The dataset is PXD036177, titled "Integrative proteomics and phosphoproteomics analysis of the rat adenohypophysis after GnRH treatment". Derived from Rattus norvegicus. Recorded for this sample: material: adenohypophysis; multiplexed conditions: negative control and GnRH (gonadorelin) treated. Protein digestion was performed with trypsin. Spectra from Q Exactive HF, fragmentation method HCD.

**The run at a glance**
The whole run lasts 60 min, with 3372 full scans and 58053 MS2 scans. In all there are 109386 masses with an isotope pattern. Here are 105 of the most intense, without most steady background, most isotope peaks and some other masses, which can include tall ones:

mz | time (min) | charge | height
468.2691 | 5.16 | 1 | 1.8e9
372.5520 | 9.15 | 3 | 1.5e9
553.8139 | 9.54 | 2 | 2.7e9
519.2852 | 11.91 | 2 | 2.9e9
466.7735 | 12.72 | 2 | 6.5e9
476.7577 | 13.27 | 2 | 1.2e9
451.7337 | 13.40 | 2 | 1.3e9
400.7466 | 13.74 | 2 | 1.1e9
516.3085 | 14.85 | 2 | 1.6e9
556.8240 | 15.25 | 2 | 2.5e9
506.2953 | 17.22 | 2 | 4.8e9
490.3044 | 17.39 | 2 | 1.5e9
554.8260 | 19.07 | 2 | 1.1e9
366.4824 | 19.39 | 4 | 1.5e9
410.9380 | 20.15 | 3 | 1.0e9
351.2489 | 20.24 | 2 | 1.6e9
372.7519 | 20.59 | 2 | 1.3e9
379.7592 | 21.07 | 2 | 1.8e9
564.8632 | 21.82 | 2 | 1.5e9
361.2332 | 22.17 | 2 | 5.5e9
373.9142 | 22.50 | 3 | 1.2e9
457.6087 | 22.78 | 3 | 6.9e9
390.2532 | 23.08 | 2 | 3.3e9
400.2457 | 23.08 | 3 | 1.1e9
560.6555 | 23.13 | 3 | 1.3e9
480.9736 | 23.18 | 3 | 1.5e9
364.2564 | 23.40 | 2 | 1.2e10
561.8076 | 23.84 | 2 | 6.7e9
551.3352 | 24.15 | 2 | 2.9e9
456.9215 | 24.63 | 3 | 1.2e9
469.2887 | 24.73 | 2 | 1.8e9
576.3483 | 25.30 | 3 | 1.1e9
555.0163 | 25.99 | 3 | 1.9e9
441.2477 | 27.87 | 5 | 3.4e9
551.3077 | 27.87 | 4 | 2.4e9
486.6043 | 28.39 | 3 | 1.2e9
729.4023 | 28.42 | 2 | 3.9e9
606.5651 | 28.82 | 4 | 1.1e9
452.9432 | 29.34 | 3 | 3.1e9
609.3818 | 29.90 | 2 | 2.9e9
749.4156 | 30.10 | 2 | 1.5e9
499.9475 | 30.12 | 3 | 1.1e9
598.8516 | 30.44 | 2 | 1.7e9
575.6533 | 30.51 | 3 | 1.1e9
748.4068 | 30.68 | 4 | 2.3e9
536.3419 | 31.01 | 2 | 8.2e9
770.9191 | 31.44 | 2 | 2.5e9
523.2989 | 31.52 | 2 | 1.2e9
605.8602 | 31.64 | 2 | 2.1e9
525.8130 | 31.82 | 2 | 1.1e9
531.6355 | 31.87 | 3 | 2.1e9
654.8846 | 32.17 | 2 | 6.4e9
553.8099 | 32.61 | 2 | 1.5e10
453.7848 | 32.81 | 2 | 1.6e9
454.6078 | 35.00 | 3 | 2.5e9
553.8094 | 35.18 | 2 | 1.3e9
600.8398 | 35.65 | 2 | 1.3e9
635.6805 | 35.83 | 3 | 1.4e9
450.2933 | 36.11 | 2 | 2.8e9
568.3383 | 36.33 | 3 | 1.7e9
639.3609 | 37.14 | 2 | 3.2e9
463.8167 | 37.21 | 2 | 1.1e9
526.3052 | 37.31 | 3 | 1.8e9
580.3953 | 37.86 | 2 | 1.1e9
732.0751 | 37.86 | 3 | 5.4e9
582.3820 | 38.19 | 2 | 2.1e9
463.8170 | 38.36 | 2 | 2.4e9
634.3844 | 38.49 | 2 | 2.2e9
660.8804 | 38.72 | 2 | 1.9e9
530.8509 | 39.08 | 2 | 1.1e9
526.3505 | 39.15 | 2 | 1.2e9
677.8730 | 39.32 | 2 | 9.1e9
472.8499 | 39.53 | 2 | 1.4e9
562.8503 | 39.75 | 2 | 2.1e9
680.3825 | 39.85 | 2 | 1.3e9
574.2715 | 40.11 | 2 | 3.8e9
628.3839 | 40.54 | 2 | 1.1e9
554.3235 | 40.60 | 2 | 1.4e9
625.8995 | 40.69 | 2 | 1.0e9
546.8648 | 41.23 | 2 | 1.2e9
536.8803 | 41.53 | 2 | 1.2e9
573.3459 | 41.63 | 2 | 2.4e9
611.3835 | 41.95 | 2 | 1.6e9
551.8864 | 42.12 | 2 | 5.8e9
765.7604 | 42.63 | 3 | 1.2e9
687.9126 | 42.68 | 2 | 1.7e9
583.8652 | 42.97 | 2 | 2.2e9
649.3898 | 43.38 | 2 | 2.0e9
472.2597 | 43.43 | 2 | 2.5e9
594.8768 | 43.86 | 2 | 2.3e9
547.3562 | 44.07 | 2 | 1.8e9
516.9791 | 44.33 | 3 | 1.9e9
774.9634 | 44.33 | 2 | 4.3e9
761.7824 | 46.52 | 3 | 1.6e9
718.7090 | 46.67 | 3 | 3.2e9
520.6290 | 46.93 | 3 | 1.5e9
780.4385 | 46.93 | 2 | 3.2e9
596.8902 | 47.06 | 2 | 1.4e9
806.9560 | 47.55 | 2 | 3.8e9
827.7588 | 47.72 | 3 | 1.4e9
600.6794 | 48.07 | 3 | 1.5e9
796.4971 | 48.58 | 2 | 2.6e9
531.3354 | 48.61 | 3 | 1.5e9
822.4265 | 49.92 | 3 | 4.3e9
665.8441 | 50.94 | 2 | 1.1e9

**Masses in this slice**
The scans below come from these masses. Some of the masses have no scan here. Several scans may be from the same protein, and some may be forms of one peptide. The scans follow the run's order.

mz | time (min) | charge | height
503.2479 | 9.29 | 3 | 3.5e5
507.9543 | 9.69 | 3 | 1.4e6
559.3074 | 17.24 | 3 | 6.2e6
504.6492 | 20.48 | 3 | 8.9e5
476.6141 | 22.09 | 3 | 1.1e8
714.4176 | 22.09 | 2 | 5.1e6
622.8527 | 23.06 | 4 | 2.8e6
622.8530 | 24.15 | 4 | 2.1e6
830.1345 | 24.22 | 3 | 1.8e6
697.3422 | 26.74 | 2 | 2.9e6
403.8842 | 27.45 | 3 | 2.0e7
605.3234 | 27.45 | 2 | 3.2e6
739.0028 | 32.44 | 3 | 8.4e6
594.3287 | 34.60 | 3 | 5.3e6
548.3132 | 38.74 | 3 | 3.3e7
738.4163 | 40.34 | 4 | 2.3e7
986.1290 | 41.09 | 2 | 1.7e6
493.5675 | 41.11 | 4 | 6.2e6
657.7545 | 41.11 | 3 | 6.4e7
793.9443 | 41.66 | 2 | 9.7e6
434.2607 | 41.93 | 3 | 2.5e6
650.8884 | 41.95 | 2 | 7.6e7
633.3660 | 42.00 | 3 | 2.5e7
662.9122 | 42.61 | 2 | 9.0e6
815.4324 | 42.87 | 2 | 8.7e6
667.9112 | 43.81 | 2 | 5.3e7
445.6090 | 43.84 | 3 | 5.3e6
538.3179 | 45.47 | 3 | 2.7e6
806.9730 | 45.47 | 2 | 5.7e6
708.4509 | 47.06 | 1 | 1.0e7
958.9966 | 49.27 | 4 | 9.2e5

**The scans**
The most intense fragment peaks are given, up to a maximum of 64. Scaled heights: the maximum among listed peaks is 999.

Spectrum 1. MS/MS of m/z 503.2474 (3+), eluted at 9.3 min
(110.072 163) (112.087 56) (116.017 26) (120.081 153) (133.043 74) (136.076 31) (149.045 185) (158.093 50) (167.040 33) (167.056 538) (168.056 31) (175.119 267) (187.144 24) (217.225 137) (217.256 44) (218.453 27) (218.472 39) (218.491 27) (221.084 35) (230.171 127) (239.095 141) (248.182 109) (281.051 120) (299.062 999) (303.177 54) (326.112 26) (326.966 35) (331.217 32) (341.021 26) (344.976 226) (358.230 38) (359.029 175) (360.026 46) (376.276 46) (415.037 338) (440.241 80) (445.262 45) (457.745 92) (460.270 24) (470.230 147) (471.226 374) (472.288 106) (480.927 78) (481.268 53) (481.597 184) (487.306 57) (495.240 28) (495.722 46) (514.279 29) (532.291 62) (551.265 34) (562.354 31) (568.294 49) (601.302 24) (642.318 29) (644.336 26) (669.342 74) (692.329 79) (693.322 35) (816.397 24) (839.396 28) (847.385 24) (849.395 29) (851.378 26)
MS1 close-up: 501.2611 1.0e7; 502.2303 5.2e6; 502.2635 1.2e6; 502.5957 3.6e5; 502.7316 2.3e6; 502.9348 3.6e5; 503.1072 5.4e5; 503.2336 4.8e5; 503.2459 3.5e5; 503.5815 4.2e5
Matches:
- [TMT6plex]-QSSC[Carbamidomethyl]FTQHQR [confident, 99%]
Protein: Zinc finger protein 180, isoform CRA_a (Zfp180, A6J8W1)
Ion assignments: y1 +R 175.119 | y2 +Q 303.177 | y3 +H 440.241 | y4 +Q 568.294 | y5 +T 669.342 | y6 +F 816.397 | b1 +[TMT6plex]-Q 358.230 | b2 +S 445.262 | b3 +S 532.291 | b4 +C[Carbamidomethyl] 692.329 | b5 +F 839.396 | y1-NH3 158.093 | y4-NH3 551.265 | b3-H2O 514.279 | Imm-H 110.072 | Imm-R-NH3 112.087 | Imm-F 120.081 | Imm-C(cam) 133.043 | cleaved tag 230.171

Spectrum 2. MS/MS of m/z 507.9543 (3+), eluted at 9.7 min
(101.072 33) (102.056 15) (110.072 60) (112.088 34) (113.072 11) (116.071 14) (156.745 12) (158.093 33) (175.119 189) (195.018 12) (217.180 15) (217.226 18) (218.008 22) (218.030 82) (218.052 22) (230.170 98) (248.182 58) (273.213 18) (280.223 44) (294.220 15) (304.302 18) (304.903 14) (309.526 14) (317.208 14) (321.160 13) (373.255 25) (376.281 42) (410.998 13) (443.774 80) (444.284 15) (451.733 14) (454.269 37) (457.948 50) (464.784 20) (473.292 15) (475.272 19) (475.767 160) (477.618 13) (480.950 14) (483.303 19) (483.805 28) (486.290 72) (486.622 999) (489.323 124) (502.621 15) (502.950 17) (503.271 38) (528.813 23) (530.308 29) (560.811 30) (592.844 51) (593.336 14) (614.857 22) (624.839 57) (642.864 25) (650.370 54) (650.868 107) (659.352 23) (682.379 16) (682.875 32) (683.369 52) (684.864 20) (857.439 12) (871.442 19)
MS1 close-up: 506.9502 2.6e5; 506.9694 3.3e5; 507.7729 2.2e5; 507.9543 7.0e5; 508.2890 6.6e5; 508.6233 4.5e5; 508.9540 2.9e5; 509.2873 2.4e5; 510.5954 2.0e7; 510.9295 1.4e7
Matches:
- [TMT6plex]-K[TMT6plex]M[Oxidation]EEQQVR [fairly confident, 90%]
Protein: Structural maintenance of chromosomes protein 6 (Smc6, D4AB26)
Ion assignments: y1 +R 175.119 | y4 +QQV 530.308 | y5 +E 659.352 | b1++ +[TMT6plex]-K[TMT6plex] 294.220 | b5++ 560.811 | b6++ +Q 624.839 | y1-NH3 158.093 | precursor-CH4SO+++ 486.622 | Imm-Q 101.072 | Imm-E 102.056 | Imm-R-NH3 112.088 | cleaved tag 230.170

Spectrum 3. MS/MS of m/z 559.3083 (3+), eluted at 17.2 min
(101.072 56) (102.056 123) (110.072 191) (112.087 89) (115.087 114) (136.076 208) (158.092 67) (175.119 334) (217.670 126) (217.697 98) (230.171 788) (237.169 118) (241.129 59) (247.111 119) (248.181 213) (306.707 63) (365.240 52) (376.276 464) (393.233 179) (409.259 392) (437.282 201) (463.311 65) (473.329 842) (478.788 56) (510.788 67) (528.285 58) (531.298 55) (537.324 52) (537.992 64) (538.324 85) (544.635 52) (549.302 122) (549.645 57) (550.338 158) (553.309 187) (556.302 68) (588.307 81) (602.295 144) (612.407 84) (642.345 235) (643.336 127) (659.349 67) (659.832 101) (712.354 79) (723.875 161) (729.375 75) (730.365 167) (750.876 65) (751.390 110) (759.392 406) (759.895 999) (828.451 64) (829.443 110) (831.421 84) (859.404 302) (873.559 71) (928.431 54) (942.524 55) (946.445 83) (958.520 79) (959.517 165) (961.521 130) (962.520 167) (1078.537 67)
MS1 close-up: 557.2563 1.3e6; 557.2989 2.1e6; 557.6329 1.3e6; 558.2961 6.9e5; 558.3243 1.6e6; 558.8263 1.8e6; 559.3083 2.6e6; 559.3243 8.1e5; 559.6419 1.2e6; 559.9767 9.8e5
Matches:
- [TMT6plex]-YYSSESTRPK[TMT6plex] [confident, 99%]
Protein: Structural maintenance of chromosomes protein 6 (Smc6, D4AB26)
Ion assignments: y1 +K[TMT6plex] 376.276 | y2 +P 473.329 | y2++ 237.169 | y5++ +STR 409.259 | y9++ 642.345 | b1 +[TMT6plex]-Y 393.233 | b2 +Y 556.302 | b3 +S 643.336 | b4 +S 730.365 | b5 +E 859.404 | b6 +S 946.445 | b8++ +TR 602.295 | y3-NH3 612.407 | y3-NH3++ 306.707 | b4-H2O 712.354 | b6-H2O 928.431 | a1 365.240 | precursor-H2O+++ 553.309 | Imm-E 102.056 | Imm-R-NH3 112.087 | Imm-Y 136.076 | cleaved tag 230.171

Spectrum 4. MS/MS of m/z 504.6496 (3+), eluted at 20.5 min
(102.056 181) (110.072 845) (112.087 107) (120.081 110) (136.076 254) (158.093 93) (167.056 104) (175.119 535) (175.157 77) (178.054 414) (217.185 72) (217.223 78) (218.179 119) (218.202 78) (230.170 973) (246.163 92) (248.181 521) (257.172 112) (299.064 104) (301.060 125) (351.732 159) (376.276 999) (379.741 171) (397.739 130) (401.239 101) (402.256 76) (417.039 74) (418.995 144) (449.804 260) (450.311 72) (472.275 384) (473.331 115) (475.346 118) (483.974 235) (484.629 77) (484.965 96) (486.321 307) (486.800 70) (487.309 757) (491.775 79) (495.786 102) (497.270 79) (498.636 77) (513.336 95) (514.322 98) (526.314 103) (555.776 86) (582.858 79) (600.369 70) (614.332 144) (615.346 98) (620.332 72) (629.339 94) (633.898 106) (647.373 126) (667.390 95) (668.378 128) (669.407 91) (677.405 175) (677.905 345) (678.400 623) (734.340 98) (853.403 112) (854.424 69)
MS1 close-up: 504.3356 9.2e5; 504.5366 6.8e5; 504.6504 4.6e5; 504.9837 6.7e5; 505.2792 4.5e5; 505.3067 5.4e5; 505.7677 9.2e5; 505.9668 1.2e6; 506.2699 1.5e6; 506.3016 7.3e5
Matches:
- [TMT6plex]-TAPDK[TMT6plex]PVVAR [fairly confident, 90%]
Protein: Zinc finger protein 213 (Zfp213, A0A8I6ADN5)
Ion assignments: y1 +R 175.119 | y6++ 449.804 | b2 +[TMT6plex]-TA 402.256 | b4 +PD 614.332 | b8++ 633.898 | b9++ +A 669.407 | y1-NH3 158.093 | y9-NH3++ 582.858 | b6-NH3++ 526.314 | precursor-H2O+++ 498.636 | Imm-R-NH3 112.087 | cleaved tag 230.170

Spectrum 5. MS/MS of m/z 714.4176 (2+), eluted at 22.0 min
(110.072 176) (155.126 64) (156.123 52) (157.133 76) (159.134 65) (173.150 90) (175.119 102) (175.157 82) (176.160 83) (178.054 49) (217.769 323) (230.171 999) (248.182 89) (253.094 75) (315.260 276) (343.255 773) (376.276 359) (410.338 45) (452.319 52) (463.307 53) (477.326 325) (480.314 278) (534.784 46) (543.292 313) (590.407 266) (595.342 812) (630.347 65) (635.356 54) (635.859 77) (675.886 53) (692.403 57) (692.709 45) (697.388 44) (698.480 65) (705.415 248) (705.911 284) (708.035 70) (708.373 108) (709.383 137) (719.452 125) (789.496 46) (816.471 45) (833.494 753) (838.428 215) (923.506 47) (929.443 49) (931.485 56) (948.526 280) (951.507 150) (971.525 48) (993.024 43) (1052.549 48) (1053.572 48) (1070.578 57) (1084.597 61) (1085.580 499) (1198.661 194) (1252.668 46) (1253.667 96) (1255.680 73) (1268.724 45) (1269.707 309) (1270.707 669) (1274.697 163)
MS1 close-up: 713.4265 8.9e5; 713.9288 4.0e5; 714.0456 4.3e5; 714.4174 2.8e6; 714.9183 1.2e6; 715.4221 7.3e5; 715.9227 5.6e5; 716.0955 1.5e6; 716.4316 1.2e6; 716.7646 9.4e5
Matches:
- [TMT6plex]-LHDNEITK[TMT6plex] [confident, 99%]
Protein: Decorin (Dcn, Q01129)
Ion assignments: y1 +K[TMT6plex] 376.276 | y2 +T 477.326 | y3 +I 590.407 | y4 +E 719.452 | y5 +N 833.494 | y6 +D 948.526 | y7 +H 1085.580 | y7++ 543.292 | b1 +[TMT6plex]-L 343.255 | b2 +H 480.314 | b3 +D 595.342 | b4 +N 709.383 | b5 +E 838.428 | b6 +I 951.507 | b7 +T 1052.549 | y5-NH3 816.471 | y7-NH3++ 534.784 | a1 315.260 | a2 452.319 | precursor-H2O++ 705.415 | precursor-NH3++ 705.911 | int. HD 253.094 | Imm-H 110.072 | cleaved tag 230.171

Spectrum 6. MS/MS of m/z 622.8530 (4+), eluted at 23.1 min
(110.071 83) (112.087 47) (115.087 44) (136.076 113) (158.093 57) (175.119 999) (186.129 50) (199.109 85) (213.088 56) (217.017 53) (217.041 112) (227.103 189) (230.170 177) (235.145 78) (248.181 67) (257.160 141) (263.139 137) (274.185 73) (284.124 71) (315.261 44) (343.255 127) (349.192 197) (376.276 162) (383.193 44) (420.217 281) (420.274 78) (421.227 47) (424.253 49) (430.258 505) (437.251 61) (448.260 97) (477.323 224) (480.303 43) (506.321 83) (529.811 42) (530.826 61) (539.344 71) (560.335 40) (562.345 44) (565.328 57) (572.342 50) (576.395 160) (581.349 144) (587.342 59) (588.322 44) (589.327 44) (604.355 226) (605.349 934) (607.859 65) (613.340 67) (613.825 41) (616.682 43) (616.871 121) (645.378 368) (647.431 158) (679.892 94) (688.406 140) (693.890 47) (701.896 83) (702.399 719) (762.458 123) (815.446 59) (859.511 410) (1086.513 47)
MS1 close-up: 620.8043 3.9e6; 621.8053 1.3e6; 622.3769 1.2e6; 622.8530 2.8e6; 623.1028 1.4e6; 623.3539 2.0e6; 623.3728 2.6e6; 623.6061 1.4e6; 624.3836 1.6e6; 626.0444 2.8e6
Matches:
- [TMT6plex]-K[TMT6plex]TEAATTAGNPEPN[Deamidated]AVTK[TMT6plex] [confident, 99%]
Protein: Microtubule-associated protein (Map4, A0A8I6ART8)
Ion assignments: y1 +K[TMT6plex] 376.276 | y2 +T 477.323 | y3 +V 576.395 | y4 +A 647.431 | y5 +N[Deamidated] 762.458 | y6 +P 859.511 | y6++ 430.258 | b5++ 480.303 | b6++ +T 530.826 | b7++ +T 581.349 | b8++ +A 616.871 | b9++ +G 645.378 | b10++ +N 702.399 | b12++ +PE 815.446 | b7-H2O++ 572.342 | b8-H2O++ 607.859 | b10-NH3++ 693.890 | int. PN[Deamidated]A 284.124 | int. PN[Deamidated]AV 383.193 | cleaved tag 230.170

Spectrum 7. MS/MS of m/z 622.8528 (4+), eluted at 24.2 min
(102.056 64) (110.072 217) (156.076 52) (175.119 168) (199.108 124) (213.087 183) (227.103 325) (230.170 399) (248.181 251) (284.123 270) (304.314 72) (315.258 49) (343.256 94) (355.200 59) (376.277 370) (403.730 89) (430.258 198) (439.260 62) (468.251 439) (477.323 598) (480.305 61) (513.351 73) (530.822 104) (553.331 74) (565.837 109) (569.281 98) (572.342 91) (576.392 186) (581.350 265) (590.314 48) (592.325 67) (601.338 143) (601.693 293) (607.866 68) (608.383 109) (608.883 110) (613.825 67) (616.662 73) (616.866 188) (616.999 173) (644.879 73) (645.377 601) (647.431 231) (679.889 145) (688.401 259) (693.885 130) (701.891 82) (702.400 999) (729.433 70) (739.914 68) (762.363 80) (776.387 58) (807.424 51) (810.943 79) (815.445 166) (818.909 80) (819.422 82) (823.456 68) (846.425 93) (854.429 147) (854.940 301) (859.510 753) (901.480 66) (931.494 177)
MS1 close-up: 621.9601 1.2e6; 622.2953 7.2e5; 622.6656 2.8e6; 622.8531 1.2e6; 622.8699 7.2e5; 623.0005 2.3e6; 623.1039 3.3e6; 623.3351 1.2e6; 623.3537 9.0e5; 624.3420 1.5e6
The same precursor as scan 6. Recurring here: scan 6's b10++, b12++, y1, y2, y3, y4, y6 and y6++.
Matches:
- [TMT6plex]-K[TMT6plex]TEAATTAGNPEPN[Deamidated]AVTK[TMT6plex] [fairly confident, 90%]
Protein: Microtubule-associated protein (Map4, A0A8I6ART8)
Ion assignments: y1 +K[TMT6plex] 376.277 | y2 +T 477.323 | y3 +V 576.392 | y4 +A 647.431 | y6 +PN[Deamidated] 859.510 | y6++ 430.258 | b5++ 480.305 | b6++ +T 530.822 | b7++ +T 581.350 | b8++ +A 616.866 | b9++ +G 645.377 | b10++ +N 702.400 | b12++ +PE 815.445 | b7-H2O++ 572.342 | b8-H2O++ 607.866 | b10-NH3++ 693.885 | int. PE-CO 199.108 | int. PN[Deamidated] 213.087 | int. PE 227.103 | int. PN[Deamidated]A 284.123 | Imm-E 102.056 | cleaved tag 230.170

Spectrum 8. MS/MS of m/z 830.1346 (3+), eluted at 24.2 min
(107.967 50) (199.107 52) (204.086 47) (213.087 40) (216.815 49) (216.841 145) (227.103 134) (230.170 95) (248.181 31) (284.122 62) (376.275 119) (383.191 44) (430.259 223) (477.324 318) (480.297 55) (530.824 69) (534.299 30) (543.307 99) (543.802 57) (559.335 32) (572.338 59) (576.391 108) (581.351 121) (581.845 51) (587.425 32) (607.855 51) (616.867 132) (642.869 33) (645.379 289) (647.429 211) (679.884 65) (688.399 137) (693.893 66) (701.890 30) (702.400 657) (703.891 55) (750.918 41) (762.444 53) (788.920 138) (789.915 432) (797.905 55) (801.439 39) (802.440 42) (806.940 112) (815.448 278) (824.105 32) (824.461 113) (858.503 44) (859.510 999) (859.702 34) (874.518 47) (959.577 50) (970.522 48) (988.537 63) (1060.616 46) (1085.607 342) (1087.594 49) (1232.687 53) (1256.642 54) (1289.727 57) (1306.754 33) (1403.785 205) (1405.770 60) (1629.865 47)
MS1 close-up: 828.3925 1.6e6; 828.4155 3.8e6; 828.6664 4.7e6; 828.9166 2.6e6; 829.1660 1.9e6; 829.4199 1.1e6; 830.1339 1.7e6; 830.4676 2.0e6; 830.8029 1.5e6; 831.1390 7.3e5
The same neutral mass as scan 7, at another charge and at about the same time. Recurring here: scan 7's b10++, b12++, y1, y2, y3, y4, y6 and y6++.
Matches:
- [TMT6plex]-K[TMT6plex]TEAATTAGNPEPN[Deamidated]AVTK[TMT6plex] [confident, 99%]
Protein: Microtubule-associated protein (Map4, A0A8I6ART8)
Ion assignments: y1 +K[TMT6plex] 376.275 | y2 +T 477.324 | y3 +V 576.391 | y4 +A 647.429 | y5 +N[Deamidated] 762.444 | y6 +P 859.510 | y6++ 430.259 | y7 +E 988.537 | y8 +P 1085.607 | y8++ 543.307 | b1 +[TMT6plex]-K[TMT6plex] 587.425 | b5 959.577 | b5++ 480.297 | b6++ +T 530.824 | b7++ +T 581.351 | b8++ +A 616.867 | b9 +G 1289.727 | b9++ 645.379 | b10 +N 1403.785 | b10++ 702.400 | b11++ +P 750.918 | b12 +E 1629.865 | b12++ 815.448 | y8-H2O++ 534.299 | b7-H2O++ 572.338 | b8-H2O++ 607.855 | b10-NH3++ 693.893 | b12-NH3++ 806.940 | precursor-NH3+++ 824.461 | int. PE-CO 199.107 | int. PN[Deamidated] 213.087 | int. PE 227.103 | int. PN[Deamidated]A 284.122 | int. PN[Deamidated]AV 383.191 | cleaved tag 230.170

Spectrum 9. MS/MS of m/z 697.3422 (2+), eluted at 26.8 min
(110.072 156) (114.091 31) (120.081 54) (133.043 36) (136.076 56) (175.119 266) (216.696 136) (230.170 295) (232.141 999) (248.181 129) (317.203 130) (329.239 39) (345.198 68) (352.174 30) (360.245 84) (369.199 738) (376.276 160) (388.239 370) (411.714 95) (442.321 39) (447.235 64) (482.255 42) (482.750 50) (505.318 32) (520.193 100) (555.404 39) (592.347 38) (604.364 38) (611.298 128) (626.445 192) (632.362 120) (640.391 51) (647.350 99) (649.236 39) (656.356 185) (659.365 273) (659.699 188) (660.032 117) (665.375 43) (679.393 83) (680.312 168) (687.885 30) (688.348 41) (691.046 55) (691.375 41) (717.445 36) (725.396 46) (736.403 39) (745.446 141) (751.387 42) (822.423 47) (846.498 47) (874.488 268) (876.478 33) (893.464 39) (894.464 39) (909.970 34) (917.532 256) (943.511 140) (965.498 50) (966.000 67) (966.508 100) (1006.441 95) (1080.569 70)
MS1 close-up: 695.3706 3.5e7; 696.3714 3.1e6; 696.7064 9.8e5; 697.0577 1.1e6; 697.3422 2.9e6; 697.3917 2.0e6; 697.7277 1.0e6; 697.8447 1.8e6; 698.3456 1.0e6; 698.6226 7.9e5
Matches:
- [TMT6plex]-ASPFIEC[Trioxidation]HGR [fairly confident, 90%]
Protein: Collagen type IV alpha 3 chain (Col4a3, A0ABK0LX72)
Ion assignments: y1 +R 175.119 | y2 +G 232.141 | y3 +H 369.199 | y4 +C[Trioxidation] 520.193 | y5 +E 649.236 | y8 +PFI 1006.441 | b2 +[TMT6plex]-AS 388.239 | b4 +PF 632.362 | b5 +I 745.446 | b6 +E 874.488 | y3-NH3 352.174 | a2 360.245 | a4 604.364 | a5 717.445 | a6 846.498 | Imm-H 110.072 | Imm-F 120.081 | cleaved tag 230.170

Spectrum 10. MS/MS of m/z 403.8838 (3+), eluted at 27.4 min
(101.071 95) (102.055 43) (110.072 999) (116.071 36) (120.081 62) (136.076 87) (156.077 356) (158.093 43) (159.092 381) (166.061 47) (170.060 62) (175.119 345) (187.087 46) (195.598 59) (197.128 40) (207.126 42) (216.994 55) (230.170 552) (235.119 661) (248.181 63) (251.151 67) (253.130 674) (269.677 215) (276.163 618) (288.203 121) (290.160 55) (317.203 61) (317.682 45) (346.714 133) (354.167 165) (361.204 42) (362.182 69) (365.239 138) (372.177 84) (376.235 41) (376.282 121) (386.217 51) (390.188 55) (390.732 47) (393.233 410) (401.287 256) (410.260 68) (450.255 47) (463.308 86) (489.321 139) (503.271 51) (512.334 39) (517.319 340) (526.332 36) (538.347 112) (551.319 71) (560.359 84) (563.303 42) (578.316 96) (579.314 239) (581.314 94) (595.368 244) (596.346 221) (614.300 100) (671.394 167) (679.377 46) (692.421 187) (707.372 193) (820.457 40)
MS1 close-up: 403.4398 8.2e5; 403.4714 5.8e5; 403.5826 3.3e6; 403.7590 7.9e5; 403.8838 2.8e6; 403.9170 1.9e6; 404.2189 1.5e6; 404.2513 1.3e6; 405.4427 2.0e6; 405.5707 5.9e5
Matches:
- [TMT6plex]-YWQIHPH [confident, 99%]
Protein: Decorin (Dcn, Q01129)
Ion assignments: y1 +H 156.077 | y2 +P 253.130 | y3 +H 390.188 | y3++ 195.598 | y4 +I 503.271 | b1 +[TMT6plex]-Y 393.233 | b2 +W 579.314 | b3 +Q 707.372 | b4 +I 820.457 | y2-H2O 235.119 | y3-H2O 372.177 | y5-NH3 614.300 | a1 365.239 | a2 551.319 | a3 679.377 | Imm-Q 101.071 | Imm-H 110.072 | Imm-Y 136.076 | Imm-W 159.092 | cleaved tag 230.170

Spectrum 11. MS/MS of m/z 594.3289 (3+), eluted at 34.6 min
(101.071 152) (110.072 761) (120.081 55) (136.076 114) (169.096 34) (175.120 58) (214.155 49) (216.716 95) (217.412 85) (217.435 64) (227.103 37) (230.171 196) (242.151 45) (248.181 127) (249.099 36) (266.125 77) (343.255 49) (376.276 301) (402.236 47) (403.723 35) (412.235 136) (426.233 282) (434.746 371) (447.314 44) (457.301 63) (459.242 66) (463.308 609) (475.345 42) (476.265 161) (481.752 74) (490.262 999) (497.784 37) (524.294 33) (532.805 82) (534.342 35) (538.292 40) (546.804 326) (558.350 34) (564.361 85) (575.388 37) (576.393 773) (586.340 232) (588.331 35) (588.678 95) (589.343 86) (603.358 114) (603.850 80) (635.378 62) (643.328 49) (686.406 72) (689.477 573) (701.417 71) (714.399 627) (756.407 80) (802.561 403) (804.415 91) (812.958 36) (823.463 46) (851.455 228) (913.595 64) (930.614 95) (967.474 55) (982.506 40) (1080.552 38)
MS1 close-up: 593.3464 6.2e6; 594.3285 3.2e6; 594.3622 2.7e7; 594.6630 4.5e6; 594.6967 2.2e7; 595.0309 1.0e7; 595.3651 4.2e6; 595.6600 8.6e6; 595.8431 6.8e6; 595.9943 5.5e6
Matches:
- [TMT6plex]-EMVSQYLHTSK[TMT6plex] [confident, 99%]
Protein: Protein diaphanous homolog 1 (Diaph1, F1M775)
Ion assignments: y1 +K[TMT6plex] 376.276 | y2 +S 463.308 | y3 +T 564.361 | y4 +H 701.417 | b2 +[TMT6plex]-EM 490.262 | b5 +VSQ 804.415 | b6 +Y 967.474 | b7 +L 1080.552 | precursor-H2O+++ 588.331 | Imm-Q 101.071 | Imm-H 110.072 | Imm-Y 136.076 | cleaved tag 230.171
Likely also present: [TMT6plex]-LNEQHQLILSK[TMT6plex] [z=3] - b2 457.301 | y3 576.393 | b3 586.340 | y4 689.477 | b4 714.399 | y5 802.561 | b5 851.455 | y6 930.614

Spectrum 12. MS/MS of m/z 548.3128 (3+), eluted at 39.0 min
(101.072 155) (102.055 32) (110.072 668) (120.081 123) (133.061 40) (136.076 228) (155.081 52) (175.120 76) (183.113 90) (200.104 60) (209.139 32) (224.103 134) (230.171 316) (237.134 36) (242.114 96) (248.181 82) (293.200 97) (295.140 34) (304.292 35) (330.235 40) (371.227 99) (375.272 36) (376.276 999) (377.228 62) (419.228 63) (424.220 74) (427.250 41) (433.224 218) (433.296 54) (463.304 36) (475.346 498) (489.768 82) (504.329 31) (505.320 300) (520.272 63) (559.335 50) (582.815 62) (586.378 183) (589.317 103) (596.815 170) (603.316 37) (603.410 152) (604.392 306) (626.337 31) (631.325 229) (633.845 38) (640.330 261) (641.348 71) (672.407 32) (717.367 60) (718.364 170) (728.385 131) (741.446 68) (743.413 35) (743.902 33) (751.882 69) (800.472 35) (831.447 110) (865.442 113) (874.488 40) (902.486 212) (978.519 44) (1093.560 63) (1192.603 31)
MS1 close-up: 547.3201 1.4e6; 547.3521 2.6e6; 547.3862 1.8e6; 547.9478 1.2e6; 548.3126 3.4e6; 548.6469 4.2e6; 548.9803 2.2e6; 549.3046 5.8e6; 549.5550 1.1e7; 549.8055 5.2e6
Matches:
- [TMT6plex]-FPDELAHVEK[TMT6plex] [confident, 99%]
Protein: Protein diaphanous homolog 1 (Diaph1, F1M775)
Ion assignments: y1 +K[TMT6plex] 376.276 | y2 +E 505.320 | y3 +V 604.392 | y4 +H 741.446 | y4++ 371.227 | y9++ 633.845 | b3 +[TMT6plex]-FPD 589.317 | b4 +E 718.364 | b5 +L 831.447 | b6 +A 902.486 | b7++ +H 520.272 | y3-H2O 586.378 | a6 874.488 | int. HV-CO 209.139 | int. HV 237.134 | Imm-E 102.055 | Imm-H 110.072 | Imm-F 120.081 | cleaved tag 230.171
Likely also present: [TMT6plex]-TYFSHIDVSPGSAQVK[TMT6plex] [z=4] - y2 475.346 | b3 641.348 | b4 728.385 | b5 865.442 | b6 978.519 | b7 1093.560

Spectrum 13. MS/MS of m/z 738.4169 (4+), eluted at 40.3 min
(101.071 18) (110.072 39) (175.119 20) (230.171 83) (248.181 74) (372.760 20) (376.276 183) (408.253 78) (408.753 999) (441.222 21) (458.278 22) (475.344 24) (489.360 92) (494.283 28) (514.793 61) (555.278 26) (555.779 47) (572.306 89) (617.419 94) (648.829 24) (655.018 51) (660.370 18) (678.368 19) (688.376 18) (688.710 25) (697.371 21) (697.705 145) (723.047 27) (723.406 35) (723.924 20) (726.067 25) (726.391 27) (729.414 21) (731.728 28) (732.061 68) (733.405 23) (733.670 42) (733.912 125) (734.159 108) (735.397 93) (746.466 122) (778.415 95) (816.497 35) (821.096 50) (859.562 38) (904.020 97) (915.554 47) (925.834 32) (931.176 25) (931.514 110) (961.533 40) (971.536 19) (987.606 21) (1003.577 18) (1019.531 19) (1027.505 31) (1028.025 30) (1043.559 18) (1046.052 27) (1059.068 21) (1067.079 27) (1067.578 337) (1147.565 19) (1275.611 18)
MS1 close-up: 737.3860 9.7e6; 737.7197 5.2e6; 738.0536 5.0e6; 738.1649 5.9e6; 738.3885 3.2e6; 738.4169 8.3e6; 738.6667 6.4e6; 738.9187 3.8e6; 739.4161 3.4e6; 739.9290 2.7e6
Matches:
- [TMT6plex]-K[TMT6plex]NDPDDGK[TMT6plex]EFEQIEQLK[TMT6plex] at M+1 [confident, 99%]
Protein: Embigin (Emb, O88775)
Ion assignments: y1 +K[TMT6plex] 376.276 | y2 +L 489.360 | y3 +Q 617.419 | y4 +E 746.466 | y6 +QI 987.606 | y11++ 904.020 | y12++ +D 961.533 | y14++ +PD 1067.578 | b3 +[TMT6plex]-K[TMT6plex]ND 816.497 | b3++ 408.753 | b5++ +PD 514.793 | b6++ +D 572.306 | b11+++ 655.018 | b12++ +Q 1046.052 | b12+++ 697.705 | b13+++ +I 735.397 | b14+++ +E 778.415 | b15+++ +Q 821.096 | y9-NH3++ 688.376 | y14-NH3++ 1059.068 | precursor-H2O++++ 733.670 | precursor-NH3++++ 733.912 | Imm-Q 101.071 | cleaved tag 230.171 | precursor-NH3++++ isotope 734.159

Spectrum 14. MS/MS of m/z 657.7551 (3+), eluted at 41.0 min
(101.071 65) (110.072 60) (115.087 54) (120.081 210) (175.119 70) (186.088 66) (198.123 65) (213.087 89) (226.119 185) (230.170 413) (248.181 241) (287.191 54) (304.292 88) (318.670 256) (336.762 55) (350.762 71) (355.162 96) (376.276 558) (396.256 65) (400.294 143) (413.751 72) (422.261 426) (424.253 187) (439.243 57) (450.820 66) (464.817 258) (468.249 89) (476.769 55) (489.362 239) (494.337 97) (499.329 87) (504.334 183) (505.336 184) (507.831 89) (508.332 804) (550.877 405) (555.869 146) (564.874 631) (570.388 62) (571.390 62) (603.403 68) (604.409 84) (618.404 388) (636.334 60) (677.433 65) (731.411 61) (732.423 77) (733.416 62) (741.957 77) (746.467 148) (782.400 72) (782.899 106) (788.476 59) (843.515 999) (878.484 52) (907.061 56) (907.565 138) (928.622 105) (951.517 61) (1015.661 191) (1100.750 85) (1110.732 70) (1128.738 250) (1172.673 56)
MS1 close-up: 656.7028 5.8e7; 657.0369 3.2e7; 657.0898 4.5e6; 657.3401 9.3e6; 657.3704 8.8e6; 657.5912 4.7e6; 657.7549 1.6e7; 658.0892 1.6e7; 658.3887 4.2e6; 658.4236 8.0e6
Matches:
- [TMT6plex]-K[TMT6plex]LVESLPQEIK[TMT6plex] [confident, 99%]
Protein: Large ribosomal subunit protein bL12m (Mrpl12, D3ZXF9)
Ion assignments: y1 +K[TMT6plex] 376.276 | y2 +I 489.362 | y3 +E 618.404 | y4 +Q 746.467 | y5 +P 843.515 | y5++ 422.261 | y8 +ESL 1172.673 | b2++ +[TMT6plex]-K[TMT6plex]L 350.762 | b3++ +V 400.294 | b4 +E 928.622 | b4++ 464.817 | b5 +S 1015.661 | b5++ 508.332 | b6 +L 1128.738 | b6++ 564.874 | b8++ +PQ 677.433 | b9++ +E 741.957 | y5-NH3++ 413.751 | b5-H2O++ 499.329 | b6-H2O 1110.732 | b6-H2O++ 555.869 | a6 1100.750 | int. PQ-CO 198.123 | int. PQ 226.119 | int. PQE 355.162 | int. LPQE 468.249 | Imm-Q 101.071 | cleaved tag 230.170

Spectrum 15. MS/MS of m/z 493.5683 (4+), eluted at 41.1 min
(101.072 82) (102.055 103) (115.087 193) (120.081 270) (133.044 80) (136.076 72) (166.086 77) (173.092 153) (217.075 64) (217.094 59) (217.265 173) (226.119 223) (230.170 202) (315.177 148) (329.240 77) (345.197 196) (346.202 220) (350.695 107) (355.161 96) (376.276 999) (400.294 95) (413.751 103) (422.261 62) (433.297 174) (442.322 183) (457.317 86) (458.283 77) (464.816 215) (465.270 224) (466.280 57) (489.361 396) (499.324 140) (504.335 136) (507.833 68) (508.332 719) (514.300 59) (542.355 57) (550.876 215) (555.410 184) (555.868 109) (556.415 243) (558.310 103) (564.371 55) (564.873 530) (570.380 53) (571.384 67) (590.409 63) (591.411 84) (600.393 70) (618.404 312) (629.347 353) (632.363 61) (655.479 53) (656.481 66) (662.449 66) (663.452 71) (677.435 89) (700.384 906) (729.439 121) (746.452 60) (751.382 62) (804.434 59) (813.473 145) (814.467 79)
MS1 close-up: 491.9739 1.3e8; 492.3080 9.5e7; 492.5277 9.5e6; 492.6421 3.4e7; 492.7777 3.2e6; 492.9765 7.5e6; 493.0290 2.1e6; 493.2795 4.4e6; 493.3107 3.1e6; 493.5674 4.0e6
The same neutral mass as scan 14, at another charge and at about the same time. Recurring here: scan 14's b4++, b5++, b6++, b8++, y1, y2, y3 and y5++.
Matches:
- [TMT6plex]-K[TMT6plex]LVESLPQEIK[TMT6plex] [confident, 99%]
Protein: Large ribosomal subunit protein bL12m (Mrpl12, D3ZXF9)
Ion assignments: y1 +K[TMT6plex] 376.276 | y2 +I 489.361 | y3 +E 618.404 | y5++ +PQ 422.261 | b3++ +[TMT6plex]-K[TMT6plex]LV 400.294 | b4++ +E 464.816 | b5++ +S 508.332 | b6++ +L 564.873 | b8++ +PQ 677.435 | y3-H2O 600.393 | y4-NH3 729.439 | y5-NH3++ 413.751 | b5-H2O++ 499.324 | b6-H2O++ 555.868 | int. PQE 355.161 | Imm-Q 101.072 | Imm-E 102.055 | cleaved tag 230.170

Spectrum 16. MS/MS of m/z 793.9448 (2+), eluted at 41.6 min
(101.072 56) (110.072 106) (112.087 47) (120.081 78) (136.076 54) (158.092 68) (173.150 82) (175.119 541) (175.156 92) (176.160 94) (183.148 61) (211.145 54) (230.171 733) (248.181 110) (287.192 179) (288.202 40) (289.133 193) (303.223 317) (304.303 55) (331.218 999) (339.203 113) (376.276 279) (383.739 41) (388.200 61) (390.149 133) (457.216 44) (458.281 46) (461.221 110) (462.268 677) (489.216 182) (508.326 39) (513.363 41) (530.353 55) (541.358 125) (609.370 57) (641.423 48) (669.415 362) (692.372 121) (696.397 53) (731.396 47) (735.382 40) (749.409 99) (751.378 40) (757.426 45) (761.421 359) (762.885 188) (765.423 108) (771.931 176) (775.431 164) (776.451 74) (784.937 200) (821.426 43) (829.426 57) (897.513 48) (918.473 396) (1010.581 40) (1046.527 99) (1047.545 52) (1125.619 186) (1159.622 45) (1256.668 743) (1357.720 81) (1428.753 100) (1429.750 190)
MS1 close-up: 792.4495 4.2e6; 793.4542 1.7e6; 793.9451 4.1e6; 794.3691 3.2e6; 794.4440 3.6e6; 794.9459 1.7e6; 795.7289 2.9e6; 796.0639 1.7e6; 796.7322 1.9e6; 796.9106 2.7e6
Matches:
- [TMT6plex]-TPIQPMLDSSIR [confident, 99%]
Protein: Tensin 1 (Tns1, A0A8I6A656)
Ion assignments: y1 +R 175.119 | y2 +I 288.202 | y4 +SS 462.268 | y7 +MLD 821.426 | y8 +P 918.473 | y9 +Q 1046.527 | y10 +I 1159.622 | y11 +P 1256.668 | b1 +[TMT6plex]-T 331.218 | b3 +PI 541.358 | b4 +Q 669.415 | b6 +PM 897.513 | b7 +L 1010.581 | b8 +D 1125.619 | y1-NH3 158.092 | a1 303.223 | a3 513.363 | a4 641.423 | precursor-H2O++ 784.937 | int. PI-CO 183.148 | int. PI 211.145 | int. PIQ 339.203 | int. PMLD 457.216 | Imm-Q 101.072 | Imm-R-NH3 112.087 | cleaved tag 230.171

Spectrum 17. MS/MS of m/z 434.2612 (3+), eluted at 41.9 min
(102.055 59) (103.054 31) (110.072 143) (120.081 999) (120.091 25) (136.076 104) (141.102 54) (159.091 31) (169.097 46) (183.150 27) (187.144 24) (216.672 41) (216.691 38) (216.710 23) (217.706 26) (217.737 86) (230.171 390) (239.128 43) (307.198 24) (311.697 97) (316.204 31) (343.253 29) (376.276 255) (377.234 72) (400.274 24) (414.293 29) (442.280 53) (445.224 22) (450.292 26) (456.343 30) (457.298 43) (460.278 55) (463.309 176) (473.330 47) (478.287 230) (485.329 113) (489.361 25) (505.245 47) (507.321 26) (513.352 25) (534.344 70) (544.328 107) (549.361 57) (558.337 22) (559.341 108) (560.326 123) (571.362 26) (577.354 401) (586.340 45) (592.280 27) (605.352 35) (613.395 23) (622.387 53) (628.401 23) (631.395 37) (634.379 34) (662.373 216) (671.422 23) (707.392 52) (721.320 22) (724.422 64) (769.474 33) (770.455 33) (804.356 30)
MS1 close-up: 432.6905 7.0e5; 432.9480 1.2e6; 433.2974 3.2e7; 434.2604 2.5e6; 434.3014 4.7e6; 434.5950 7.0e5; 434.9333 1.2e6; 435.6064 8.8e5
Matches:
- [TMT6plex]-FTVFNSK[TMT6plex] [confident, 99%]
Protein: Embigin (Emb, O88775)
Ion assignments: y1 +K[TMT6plex] 376.276 | y2 +S 463.309 | b1 +[TMT6plex]-F 377.234 | b2 +T 478.287 | b3 +V 577.354 | b4 +F 724.422 | y3-NH3 560.326 | y4-NH3 707.392 | b2-H2O 460.278 | b3-H2O 559.341 | a2 450.292 | a3 549.361 | Imm-F 120.081 | cleaved tag 230.171

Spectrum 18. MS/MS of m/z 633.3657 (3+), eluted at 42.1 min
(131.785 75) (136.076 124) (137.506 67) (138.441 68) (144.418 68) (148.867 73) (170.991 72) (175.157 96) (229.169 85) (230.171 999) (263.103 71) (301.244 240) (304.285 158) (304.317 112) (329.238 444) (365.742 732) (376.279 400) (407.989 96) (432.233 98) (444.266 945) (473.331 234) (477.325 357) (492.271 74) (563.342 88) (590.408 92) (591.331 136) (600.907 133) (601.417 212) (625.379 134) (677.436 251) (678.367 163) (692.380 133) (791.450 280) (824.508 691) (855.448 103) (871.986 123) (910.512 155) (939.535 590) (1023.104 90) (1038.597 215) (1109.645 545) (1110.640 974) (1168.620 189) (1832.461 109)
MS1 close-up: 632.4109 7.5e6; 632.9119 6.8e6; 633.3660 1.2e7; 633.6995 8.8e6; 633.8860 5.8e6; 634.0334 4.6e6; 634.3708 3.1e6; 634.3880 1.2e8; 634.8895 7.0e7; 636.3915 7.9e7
Matches:
- [TMT6plex]-SDFIYVVDTRPK[TMT6plex] [confident, 99%]
Protein: Myotubularin related protein 7 (Mtmr7, A0A8I6GGY0)
Ion assignments: y1 +K[TMT6plex] 376.279 | y2 +P 473.331 | y4++ +TR 365.742 | y11++ 791.450 | b2 +[TMT6plex]-SD 432.233 | b4 +FI 692.380 | b5 +Y 855.448 | b8 +VVD 1168.620 | Imm-Y 136.076 | cleaved tag 230.171

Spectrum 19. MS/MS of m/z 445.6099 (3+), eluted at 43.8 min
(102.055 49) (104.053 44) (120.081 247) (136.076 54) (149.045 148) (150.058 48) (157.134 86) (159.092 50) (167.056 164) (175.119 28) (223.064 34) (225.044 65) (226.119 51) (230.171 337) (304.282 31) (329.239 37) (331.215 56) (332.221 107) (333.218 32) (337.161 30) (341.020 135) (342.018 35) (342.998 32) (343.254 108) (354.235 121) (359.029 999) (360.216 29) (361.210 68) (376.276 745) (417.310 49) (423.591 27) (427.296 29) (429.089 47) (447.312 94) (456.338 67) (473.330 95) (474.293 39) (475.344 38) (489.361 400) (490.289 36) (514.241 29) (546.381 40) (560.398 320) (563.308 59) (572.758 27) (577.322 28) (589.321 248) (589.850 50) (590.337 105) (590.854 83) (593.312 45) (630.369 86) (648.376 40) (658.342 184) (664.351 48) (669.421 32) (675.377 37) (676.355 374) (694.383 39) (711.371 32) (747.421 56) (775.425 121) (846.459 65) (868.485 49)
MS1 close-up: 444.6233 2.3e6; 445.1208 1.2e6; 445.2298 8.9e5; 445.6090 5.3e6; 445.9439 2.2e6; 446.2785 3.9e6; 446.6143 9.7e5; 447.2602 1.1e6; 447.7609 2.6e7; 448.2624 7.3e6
Matches:
- [TMT6plex]-LMDSVALK[TMT6plex] [confident, 99%]
Protein: CXXC motif containing zinc binding protein (Czib, Q498R7)
Ion assignments: y1 +K[TMT6plex] 376.276 | y2 +L 489.361 | y3 +A 560.398 | b1 +[TMT6plex]-L 343.254 | b2 +M 474.293 | b3 +D 589.321 | b4 +S 676.355 | b5 +V 775.425 | b6 +A 846.459 | b4-H2O 658.342 | Imm-M 104.053 | cleaved tag 230.171

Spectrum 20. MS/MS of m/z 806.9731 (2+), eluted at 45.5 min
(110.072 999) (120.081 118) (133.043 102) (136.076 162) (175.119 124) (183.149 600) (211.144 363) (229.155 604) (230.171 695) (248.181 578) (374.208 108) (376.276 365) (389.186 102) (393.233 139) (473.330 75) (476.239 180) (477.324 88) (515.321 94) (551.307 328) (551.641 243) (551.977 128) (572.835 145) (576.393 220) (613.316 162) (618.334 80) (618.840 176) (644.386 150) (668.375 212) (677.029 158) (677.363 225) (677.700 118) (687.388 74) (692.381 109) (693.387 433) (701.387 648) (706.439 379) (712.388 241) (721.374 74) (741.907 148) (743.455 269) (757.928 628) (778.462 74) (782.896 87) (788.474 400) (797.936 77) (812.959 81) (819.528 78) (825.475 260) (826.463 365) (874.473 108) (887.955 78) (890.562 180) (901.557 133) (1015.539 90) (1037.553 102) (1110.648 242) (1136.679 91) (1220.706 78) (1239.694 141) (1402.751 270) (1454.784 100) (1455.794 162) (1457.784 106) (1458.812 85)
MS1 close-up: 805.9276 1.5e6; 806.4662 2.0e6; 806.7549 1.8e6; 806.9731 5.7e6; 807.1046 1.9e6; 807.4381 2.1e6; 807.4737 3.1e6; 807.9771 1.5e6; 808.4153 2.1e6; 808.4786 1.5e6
Matches:
- [TMT6plex]-YGYVLPDVTK[TMT6plex] [confident, 99%]
Protein: Large ribosomal subunit protein uL15m (Mrpl15, A6JFJ5)
Ion assignments: y1 +K[TMT6plex] 376.276 | y2 +T 477.324 | y3 +V 576.393 | y5 +PD 788.474 | y6 +L 901.557 | y9 +GYV 1220.706 | b1 +[TMT6plex]-Y 393.233 | b3 +GY 613.316 | b4 +V 712.388 | b5 +L 825.475 | b7 +PD 1037.553 | Imm-Y 136.076 | cleaved tag 230.171

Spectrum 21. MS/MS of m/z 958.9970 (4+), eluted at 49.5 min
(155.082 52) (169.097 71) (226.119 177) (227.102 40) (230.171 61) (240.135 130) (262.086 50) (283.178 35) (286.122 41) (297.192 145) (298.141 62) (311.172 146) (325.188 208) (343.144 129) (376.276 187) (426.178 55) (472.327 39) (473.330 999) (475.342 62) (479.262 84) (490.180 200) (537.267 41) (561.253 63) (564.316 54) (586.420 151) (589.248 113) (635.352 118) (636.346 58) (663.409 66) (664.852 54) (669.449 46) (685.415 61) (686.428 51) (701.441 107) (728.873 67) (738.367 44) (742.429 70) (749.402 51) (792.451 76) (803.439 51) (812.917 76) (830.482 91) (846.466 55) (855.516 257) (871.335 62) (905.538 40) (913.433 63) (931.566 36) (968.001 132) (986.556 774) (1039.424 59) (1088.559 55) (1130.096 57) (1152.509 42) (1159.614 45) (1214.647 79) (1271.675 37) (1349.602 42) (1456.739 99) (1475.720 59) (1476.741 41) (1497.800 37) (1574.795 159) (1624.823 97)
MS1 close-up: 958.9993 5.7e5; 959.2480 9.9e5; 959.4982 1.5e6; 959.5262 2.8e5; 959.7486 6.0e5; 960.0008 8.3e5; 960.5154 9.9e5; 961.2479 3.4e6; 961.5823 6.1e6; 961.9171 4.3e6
Matches:
- [TMT6plex]-IQDVGLMPMGGM[Oxidation]VPGAVPAAAPAPEAAEEEDLPK[TMT6plex] [confident, 99%]
Protein: Large ribosomal subunit protein bL12m (Mrpl12, D3ZXF9)
Ion assignments: y1 +K[TMT6plex] 376.276 | y2 +P 473.330 | y3 +L 586.420 | y4 +D 701.441 | y5 +E 830.482 | y7 +EE 1088.559 | y8 +A 1159.614 | y11 +PEA 1456.739 | y11++ 728.873 | y13 +PA 1624.823 | y13++ 812.917 | y17++ 968.001 | y21++ 1130.096 | b4 685.415 | b5 +G 742.429 | b6 +L 855.516 | b7 +M 986.556 | b9 +PM 1214.647 | b10 +G 1271.675 | b12 +GM[Oxidation] 1475.720 | b13 +V 1574.795 | int. PG 155.082 | int. PA 169.097 | int. PGA 226.119 | int. PE 227.102 | int. PAA 240.135 | int. GGM[Oxidation] 262.086 | int. PMG 286.122 | int. APE 298.141 | int. PAAA 311.172 | int. VPGA 325.188 | int. PMGG 343.144 | int. PAAAPA 479.262 | int. PMGGM[Oxidation] 490.180 | int. PAPEAA 537.267 | int. PMGGM[Oxidation]V 589.248 | cleaved tag 230.171

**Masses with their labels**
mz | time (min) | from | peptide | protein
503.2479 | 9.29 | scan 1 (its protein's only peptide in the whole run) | [TMT6plex]-QSSC[Carbamidomethyl]FTQHQR | Zfp180 (rests on one peptide)
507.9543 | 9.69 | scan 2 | [TMT6plex]-K[TMT6plex]M[Oxidation]EEQQVR | Smc6
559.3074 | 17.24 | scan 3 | [TMT6plex]-YYSSESTRPK[TMT6plex] | Smc6
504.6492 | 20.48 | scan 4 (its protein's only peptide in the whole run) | [TMT6plex]-TAPDK[TMT6plex]PVVAR | Zfp213 (rests on one peptide)
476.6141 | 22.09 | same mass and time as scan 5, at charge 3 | [TMT6plex]-LHDNEITK[TMT6plex] | Dcn
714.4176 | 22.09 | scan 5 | [TMT6plex]-LHDNEITK[TMT6plex] | Dcn
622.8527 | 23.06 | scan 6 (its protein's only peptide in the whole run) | [TMT6plex]-K[TMT6plex]TEAATTAGNPEPN[Deamidated]AVTK[TMT6plex] | Map4 (rests on one peptide)
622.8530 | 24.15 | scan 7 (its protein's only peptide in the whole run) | [TMT6plex]-K[TMT6plex]TEAATTAGNPEPN[Deamidated]AVTK[TMT6plex] | Map4 (rests on one peptide)
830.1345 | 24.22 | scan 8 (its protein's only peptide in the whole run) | [TMT6plex]-K[TMT6plex]TEAATTAGNPEPN[Deamidated]AVTK[TMT6plex] | Map4 (rests on one peptide)
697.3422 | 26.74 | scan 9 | [TMT6plex]-ASPFIEC[Trioxidation]HGR | Col4a3
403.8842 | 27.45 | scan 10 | [TMT6plex]-YWQIHPH | Dcn
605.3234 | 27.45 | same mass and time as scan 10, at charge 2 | [TMT6plex]-YWQIHPH | Dcn
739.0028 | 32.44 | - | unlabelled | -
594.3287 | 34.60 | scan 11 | [TMT6plex]-EMVSQYLHTSK[TMT6plex] | Diaph1
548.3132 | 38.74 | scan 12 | [TMT6plex]-FPDELAHVEK[TMT6plex] | Diaph1
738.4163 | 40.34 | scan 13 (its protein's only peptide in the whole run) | [TMT6plex]-K[TMT6plex]NDPDDGK[TMT6plex]EFEQIEQLK[TMT6plex] at M+1 | Emb (rests on one peptide)
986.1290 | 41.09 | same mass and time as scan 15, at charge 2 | [TMT6plex]-K[TMT6plex]LVESLPQEIK[TMT6plex] | Mrpl12
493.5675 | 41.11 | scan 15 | [TMT6plex]-K[TMT6plex]LVESLPQEIK[TMT6plex] | Mrpl12
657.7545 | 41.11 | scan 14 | [TMT6plex]-K[TMT6plex]LVESLPQEIK[TMT6plex] | Mrpl12
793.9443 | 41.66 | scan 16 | [TMT6plex]-TPIQPMLDSSIR | Tns1
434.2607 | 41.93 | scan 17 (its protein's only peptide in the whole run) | [TMT6plex]-FTVFNSK[TMT6plex] | Emb (rests on one peptide)
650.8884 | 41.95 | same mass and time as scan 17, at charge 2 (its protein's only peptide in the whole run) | [TMT6plex]-FTVFNSK[TMT6plex] | Emb (rests on one peptide)
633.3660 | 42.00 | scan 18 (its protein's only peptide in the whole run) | [TMT6plex]-SDFIYVVDTRPK[TMT6plex] | Mtmr7 (rests on one peptide)
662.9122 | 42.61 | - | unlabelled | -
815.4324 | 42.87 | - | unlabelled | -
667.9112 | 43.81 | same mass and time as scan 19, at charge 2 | [TMT6plex]-LMDSVALK[TMT6plex] | Czib
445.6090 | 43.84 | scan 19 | [TMT6plex]-LMDSVALK[TMT6plex] | Czib
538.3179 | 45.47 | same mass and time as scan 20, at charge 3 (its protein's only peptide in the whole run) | [TMT6plex]-YGYVLPDVTK[TMT6plex] | Mrpl15 (rests on one peptide)
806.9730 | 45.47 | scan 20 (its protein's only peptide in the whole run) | [TMT6plex]-YGYVLPDVTK[TMT6plex] | Mrpl15 (rests on one peptide)
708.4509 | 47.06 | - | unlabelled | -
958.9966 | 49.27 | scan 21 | [TMT6plex]-IQDVGLMPMGGM[Oxidation]VPGAVPAAAPAPEAAEEEDLPK[TMT6plex] | Mrpl12

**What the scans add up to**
- Scans 2 and 3: 2 peptides of Structural maintenance of chromosomes protein 6 (Smc6, D4AB26). These scans cover residues 316-323 and 655-664 of its 1097 residues.
- Scans 5 and 10: 2 peptides of Decorin (Dcn, Q01129). These scans cover residues 152-159 and 331-337 of its 354 residues.
- Scans 11 and 12: 2 peptides of Protein diaphanous homolog 1 (Diaph1, F1M775). These scans cover residues 123-133 and 1030-1039 of its 1265 residues.
- Scans 13 and 17: 2 peptides of Embigin (Emb, O88775). These scans cover residues 131-137 and 290-306 of its 328 residues.
- Scans 14, 15 and 21: 2 peptides of Large ribosomal subunit protein bL12m (Mrpl12, D3ZXF9). These scans cover residues 168-201 and 241-251 of its 276 residues.